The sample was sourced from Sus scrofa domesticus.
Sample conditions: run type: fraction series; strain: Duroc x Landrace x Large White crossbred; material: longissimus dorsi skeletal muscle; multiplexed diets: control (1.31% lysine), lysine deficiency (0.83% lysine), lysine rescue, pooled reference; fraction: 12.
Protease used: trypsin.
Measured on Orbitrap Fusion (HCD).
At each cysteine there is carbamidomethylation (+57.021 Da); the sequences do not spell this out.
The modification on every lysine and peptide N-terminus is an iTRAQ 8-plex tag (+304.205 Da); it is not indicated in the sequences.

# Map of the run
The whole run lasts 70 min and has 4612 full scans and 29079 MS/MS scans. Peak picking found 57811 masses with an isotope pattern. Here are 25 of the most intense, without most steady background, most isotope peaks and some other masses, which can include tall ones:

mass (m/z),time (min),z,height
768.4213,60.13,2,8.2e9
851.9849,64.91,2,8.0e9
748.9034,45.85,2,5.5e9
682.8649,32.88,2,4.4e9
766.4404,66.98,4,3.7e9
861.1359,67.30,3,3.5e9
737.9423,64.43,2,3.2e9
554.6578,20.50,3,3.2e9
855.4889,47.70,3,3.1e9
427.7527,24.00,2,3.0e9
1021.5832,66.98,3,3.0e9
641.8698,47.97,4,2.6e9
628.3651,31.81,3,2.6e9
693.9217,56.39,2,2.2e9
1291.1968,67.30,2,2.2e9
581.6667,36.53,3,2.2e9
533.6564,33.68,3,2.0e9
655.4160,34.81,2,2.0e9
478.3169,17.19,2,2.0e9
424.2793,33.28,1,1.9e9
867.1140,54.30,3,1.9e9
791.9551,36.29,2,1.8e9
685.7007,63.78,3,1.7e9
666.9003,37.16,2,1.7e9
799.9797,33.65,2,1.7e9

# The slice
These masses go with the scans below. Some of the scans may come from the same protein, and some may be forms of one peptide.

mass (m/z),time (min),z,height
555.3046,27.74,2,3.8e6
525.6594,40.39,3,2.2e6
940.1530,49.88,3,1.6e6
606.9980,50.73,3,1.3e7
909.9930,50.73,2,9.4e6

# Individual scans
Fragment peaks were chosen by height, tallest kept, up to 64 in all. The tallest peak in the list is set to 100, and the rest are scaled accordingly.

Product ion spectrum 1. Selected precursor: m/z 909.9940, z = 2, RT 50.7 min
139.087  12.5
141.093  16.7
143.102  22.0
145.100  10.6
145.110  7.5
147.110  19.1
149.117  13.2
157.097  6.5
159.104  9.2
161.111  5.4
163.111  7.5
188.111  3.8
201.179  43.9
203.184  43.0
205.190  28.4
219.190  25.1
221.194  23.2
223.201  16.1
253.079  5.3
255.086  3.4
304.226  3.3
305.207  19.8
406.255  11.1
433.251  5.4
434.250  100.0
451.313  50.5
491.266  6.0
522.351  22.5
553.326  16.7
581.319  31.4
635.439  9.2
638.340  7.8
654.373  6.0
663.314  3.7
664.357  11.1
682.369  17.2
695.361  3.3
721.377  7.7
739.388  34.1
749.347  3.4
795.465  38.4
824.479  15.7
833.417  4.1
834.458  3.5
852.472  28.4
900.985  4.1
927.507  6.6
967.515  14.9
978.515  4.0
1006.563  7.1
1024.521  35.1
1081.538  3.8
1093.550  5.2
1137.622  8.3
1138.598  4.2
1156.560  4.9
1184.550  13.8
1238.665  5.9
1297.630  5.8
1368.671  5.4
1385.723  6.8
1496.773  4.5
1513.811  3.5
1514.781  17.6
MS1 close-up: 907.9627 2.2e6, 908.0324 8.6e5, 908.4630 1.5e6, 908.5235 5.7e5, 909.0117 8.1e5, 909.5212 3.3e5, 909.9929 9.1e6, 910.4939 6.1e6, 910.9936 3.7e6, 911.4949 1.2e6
Fragment annotation: y1+ +K at 451.31; y2+ +A at 522.35; y3+ +L at 635.44; y4+ +C at 795.47; y6+ +GN[+0.9840] at 967.52; y8+ +GL at 1137.62; y9+ +T at 1238.67; y10+ +F at 1385.72; b1+ +E at 434.25; b2+ +F at 581.32; b3+ +T at 682.37; b4+ +G at 739.39; b5+ +L at 852.47; b7+ +GN[+0.9840] at 1024.52; b8+ +C at 1184.55; b9+ +L at 1297.63; b10+ +A at 1368.67; b3-H2O+ at 664.36; b4-H2O+ at 721.38; b5-H2O+ at 834.46; a1+ at 406.26; a2+ at 553.33; a3+ at 654.37; a5+ at 824.48; a8+ at 1156.56; parent-H2O++ at 900.99
Suggested sequence: EFTGLGN[+0.9840]CLAK - very high
Source protein: a variant or close relative of ADP/ATP translocase 3 (SLC25A6, Q6QRN9)

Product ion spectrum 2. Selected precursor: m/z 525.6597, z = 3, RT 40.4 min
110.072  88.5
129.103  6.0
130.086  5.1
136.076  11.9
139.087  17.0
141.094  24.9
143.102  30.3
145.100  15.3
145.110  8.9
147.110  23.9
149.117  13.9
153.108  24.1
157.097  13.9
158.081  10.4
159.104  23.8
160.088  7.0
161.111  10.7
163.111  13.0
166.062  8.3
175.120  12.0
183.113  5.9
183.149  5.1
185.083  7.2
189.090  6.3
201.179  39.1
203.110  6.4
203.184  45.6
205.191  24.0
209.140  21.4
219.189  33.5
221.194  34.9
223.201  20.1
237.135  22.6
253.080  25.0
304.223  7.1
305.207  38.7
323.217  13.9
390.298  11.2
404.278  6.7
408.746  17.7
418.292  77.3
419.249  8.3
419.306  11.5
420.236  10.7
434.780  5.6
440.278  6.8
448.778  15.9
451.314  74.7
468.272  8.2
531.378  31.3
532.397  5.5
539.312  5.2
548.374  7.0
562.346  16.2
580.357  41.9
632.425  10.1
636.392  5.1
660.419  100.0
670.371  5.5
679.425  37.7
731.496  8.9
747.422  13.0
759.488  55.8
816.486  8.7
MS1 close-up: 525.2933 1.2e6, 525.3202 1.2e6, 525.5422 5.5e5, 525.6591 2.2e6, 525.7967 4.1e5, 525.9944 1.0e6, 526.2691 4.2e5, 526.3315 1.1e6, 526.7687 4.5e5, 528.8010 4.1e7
Fragment annotation: y1+ +K at 451.31; y2+ +E at 580.36; y3+ +V at 679.43; y4+ +H at 816.49; y4++ at 408.75; b1+ +I at 418.29; b2+ +I at 531.38; b3+ +E at 660.42; b4+ +V at 759.49; b5++ +H at 448.78; y2-H2O+ at 562.35; a1+ at 390.30; a3+ at 632.43; a4+ at 731.50; internal VH-CO at 209.14; internal VH at 237.14; immonium H at 110.07
Suggested sequence: IIEVHVEK - very high
Source protein: DnaJ heat shock protein family (Hsp40) member A4 (A0A8D1HV67)

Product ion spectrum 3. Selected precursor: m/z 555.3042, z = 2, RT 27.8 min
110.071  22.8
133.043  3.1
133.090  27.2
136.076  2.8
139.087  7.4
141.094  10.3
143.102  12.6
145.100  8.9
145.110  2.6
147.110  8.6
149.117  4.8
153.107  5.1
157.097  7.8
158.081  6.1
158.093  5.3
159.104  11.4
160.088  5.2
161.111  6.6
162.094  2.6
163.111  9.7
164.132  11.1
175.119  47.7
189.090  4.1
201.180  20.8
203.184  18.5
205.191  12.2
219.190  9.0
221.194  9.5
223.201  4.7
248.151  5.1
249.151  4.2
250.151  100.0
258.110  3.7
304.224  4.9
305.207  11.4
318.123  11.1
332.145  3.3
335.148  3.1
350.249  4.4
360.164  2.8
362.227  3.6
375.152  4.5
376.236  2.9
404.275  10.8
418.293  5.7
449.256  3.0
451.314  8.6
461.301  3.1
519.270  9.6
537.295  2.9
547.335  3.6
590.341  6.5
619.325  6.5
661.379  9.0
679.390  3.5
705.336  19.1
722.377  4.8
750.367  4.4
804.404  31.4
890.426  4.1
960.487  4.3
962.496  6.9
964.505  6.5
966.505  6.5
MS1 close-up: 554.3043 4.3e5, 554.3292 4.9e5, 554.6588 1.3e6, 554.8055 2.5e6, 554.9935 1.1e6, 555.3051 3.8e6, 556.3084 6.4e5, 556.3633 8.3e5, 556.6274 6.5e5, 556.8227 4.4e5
Fragment annotation: y1+ +R at 175.12; y2+ +C at 335.15; y4+ +AI at 519.27; y6+ +GE at 705.34; b1+ +V at 404.28; b2+ +G at 461.30; b3+ +E at 590.34; b4+ +A at 661.38; y1-NH3+ at 158.09; y2-NH3+ at 318.12; immonium C(cam) at 133.04
Suggested sequence: VGEAICR at M+1 - very high
Source protein: Ig-like domain-containing protein (A0A8D2BNP2)

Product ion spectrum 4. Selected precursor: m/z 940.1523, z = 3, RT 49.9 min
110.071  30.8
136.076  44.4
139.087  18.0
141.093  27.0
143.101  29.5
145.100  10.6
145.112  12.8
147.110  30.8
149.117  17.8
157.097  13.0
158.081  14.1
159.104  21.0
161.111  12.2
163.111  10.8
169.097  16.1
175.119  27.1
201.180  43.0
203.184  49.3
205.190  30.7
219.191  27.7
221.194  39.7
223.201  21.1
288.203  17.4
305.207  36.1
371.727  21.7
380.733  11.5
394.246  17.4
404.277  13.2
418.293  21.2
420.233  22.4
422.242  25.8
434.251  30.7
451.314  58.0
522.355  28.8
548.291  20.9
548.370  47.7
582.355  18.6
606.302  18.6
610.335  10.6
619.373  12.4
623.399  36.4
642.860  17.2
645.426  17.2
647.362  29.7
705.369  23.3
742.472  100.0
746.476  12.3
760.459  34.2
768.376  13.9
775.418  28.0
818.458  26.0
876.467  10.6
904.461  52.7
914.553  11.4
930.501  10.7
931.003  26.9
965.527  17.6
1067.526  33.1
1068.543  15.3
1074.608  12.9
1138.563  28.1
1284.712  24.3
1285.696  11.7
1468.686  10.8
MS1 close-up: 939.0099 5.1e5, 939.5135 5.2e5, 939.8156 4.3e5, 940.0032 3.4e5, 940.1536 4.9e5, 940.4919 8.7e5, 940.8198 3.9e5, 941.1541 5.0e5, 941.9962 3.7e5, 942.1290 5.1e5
Fragment annotation: y1+ +K at 451.31; y2+ +A at 522.36; y3+ +T at 623.40; y4+ +H at 760.46; y4++ at 380.73; y7+ +SNI at 1074.61; y13++ at 876.47; b1+ +E at 434.25; b2+ +N at 548.29; b3+ +V at 647.36; b4+ +Q at 775.42; b5+ +E at 904.46; b6+ +Y at 1067.53; b7+ +A at 1138.56; b10+ +QSD at 1468.69; y4-H2O++ at 371.73; a3+ at 619.37; immonium H at 110.07; immonium Y at 136.08
Suggested sequence: ENVQEYAQSDYLSNIHTAK - very high
Source protein: Ig-like domain-containing protein (A0A8D2BNP2)

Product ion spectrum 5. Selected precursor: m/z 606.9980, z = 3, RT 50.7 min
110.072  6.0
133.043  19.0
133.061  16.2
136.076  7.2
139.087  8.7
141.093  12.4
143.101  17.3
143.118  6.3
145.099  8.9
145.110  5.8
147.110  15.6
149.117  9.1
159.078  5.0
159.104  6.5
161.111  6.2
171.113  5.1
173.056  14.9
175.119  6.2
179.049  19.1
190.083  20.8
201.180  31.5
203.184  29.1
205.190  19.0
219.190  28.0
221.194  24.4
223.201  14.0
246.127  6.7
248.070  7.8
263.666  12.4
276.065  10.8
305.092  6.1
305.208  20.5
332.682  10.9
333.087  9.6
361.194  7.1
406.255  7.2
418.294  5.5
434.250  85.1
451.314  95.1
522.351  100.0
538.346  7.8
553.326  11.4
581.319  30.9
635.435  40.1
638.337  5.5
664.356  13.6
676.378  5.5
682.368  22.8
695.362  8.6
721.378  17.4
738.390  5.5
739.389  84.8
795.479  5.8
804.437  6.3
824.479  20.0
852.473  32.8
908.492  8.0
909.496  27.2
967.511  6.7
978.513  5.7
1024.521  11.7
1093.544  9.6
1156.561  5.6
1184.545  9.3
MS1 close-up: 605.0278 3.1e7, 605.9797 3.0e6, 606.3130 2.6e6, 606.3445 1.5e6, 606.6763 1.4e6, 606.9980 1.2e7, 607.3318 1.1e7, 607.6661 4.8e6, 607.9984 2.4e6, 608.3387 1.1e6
Same neutral mass as scan 1, in a different charge state and at about the same time. Recurring here: scan 1's b4+, b5+, b7+, b8+, y1+, y2+, y3+ and y6+.
Fragment annotation: y1+ +K at 451.31; y2+ +A at 522.35; y3+ +L at 635.44; y6+ +GN[+0.9840]C at 967.51; b1+ +E at 434.25; b2+ +F at 581.32; b3+ +T at 682.37; b4+ +G at 739.39; b5+ +L at 852.47; b6+ +G at 909.50; b7+ +N[+0.9840] at 1024.52; b8+ +C at 1184.55; b3-H2O+ at 664.36; b4-H2O+ at 721.38; a1+ at 406.26; a2+ at 553.33; a5+ at 824.48; internal GL-CO at 143.12; internal GL at 171.11; internal GN[+0.9840] at 173.06; internal N[+0.9840]C-CO at 248.07; internal N[+0.9840]C at 276.07; immonium C(cam) at 133.04
Suggested sequence: EFTGLGN[+0.9840]CLAK - very high
Source protein: a variant or close relative of ADP/ATP translocase 3 (SLC25A6, Q6QRN9)

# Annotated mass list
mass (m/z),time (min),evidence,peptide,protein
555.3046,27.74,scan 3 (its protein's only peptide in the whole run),VGEAICR at M+1,Ig-like domain-containing protein (A0A8D2BNP2) (rests on one peptide)
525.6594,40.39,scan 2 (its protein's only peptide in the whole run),IIEVHVEK,DnaJ heat shock protein family (Hsp40) member A4 (A0A8D1HV67) (rests on one peptide)
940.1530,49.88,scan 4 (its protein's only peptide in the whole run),ENVQEYAQSDYLSNIHTAK,Ig-like domain-containing protein (A0A8D2BNP2) (rests on one peptide)
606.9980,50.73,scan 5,EFTGLGN[+0.9840]CLAK,a variant or close relative of SLC25A6
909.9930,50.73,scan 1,EFTGLGN[+0.9840]CLAK,a variant or close relative of SLC25A6

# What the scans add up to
- Scans 3 and 4: 2 peptides of Ig-like domain-containing protein (A0A8D2BNP2). These scans cover residues 4400-4418 and 5448-5454 of its 5593 residues.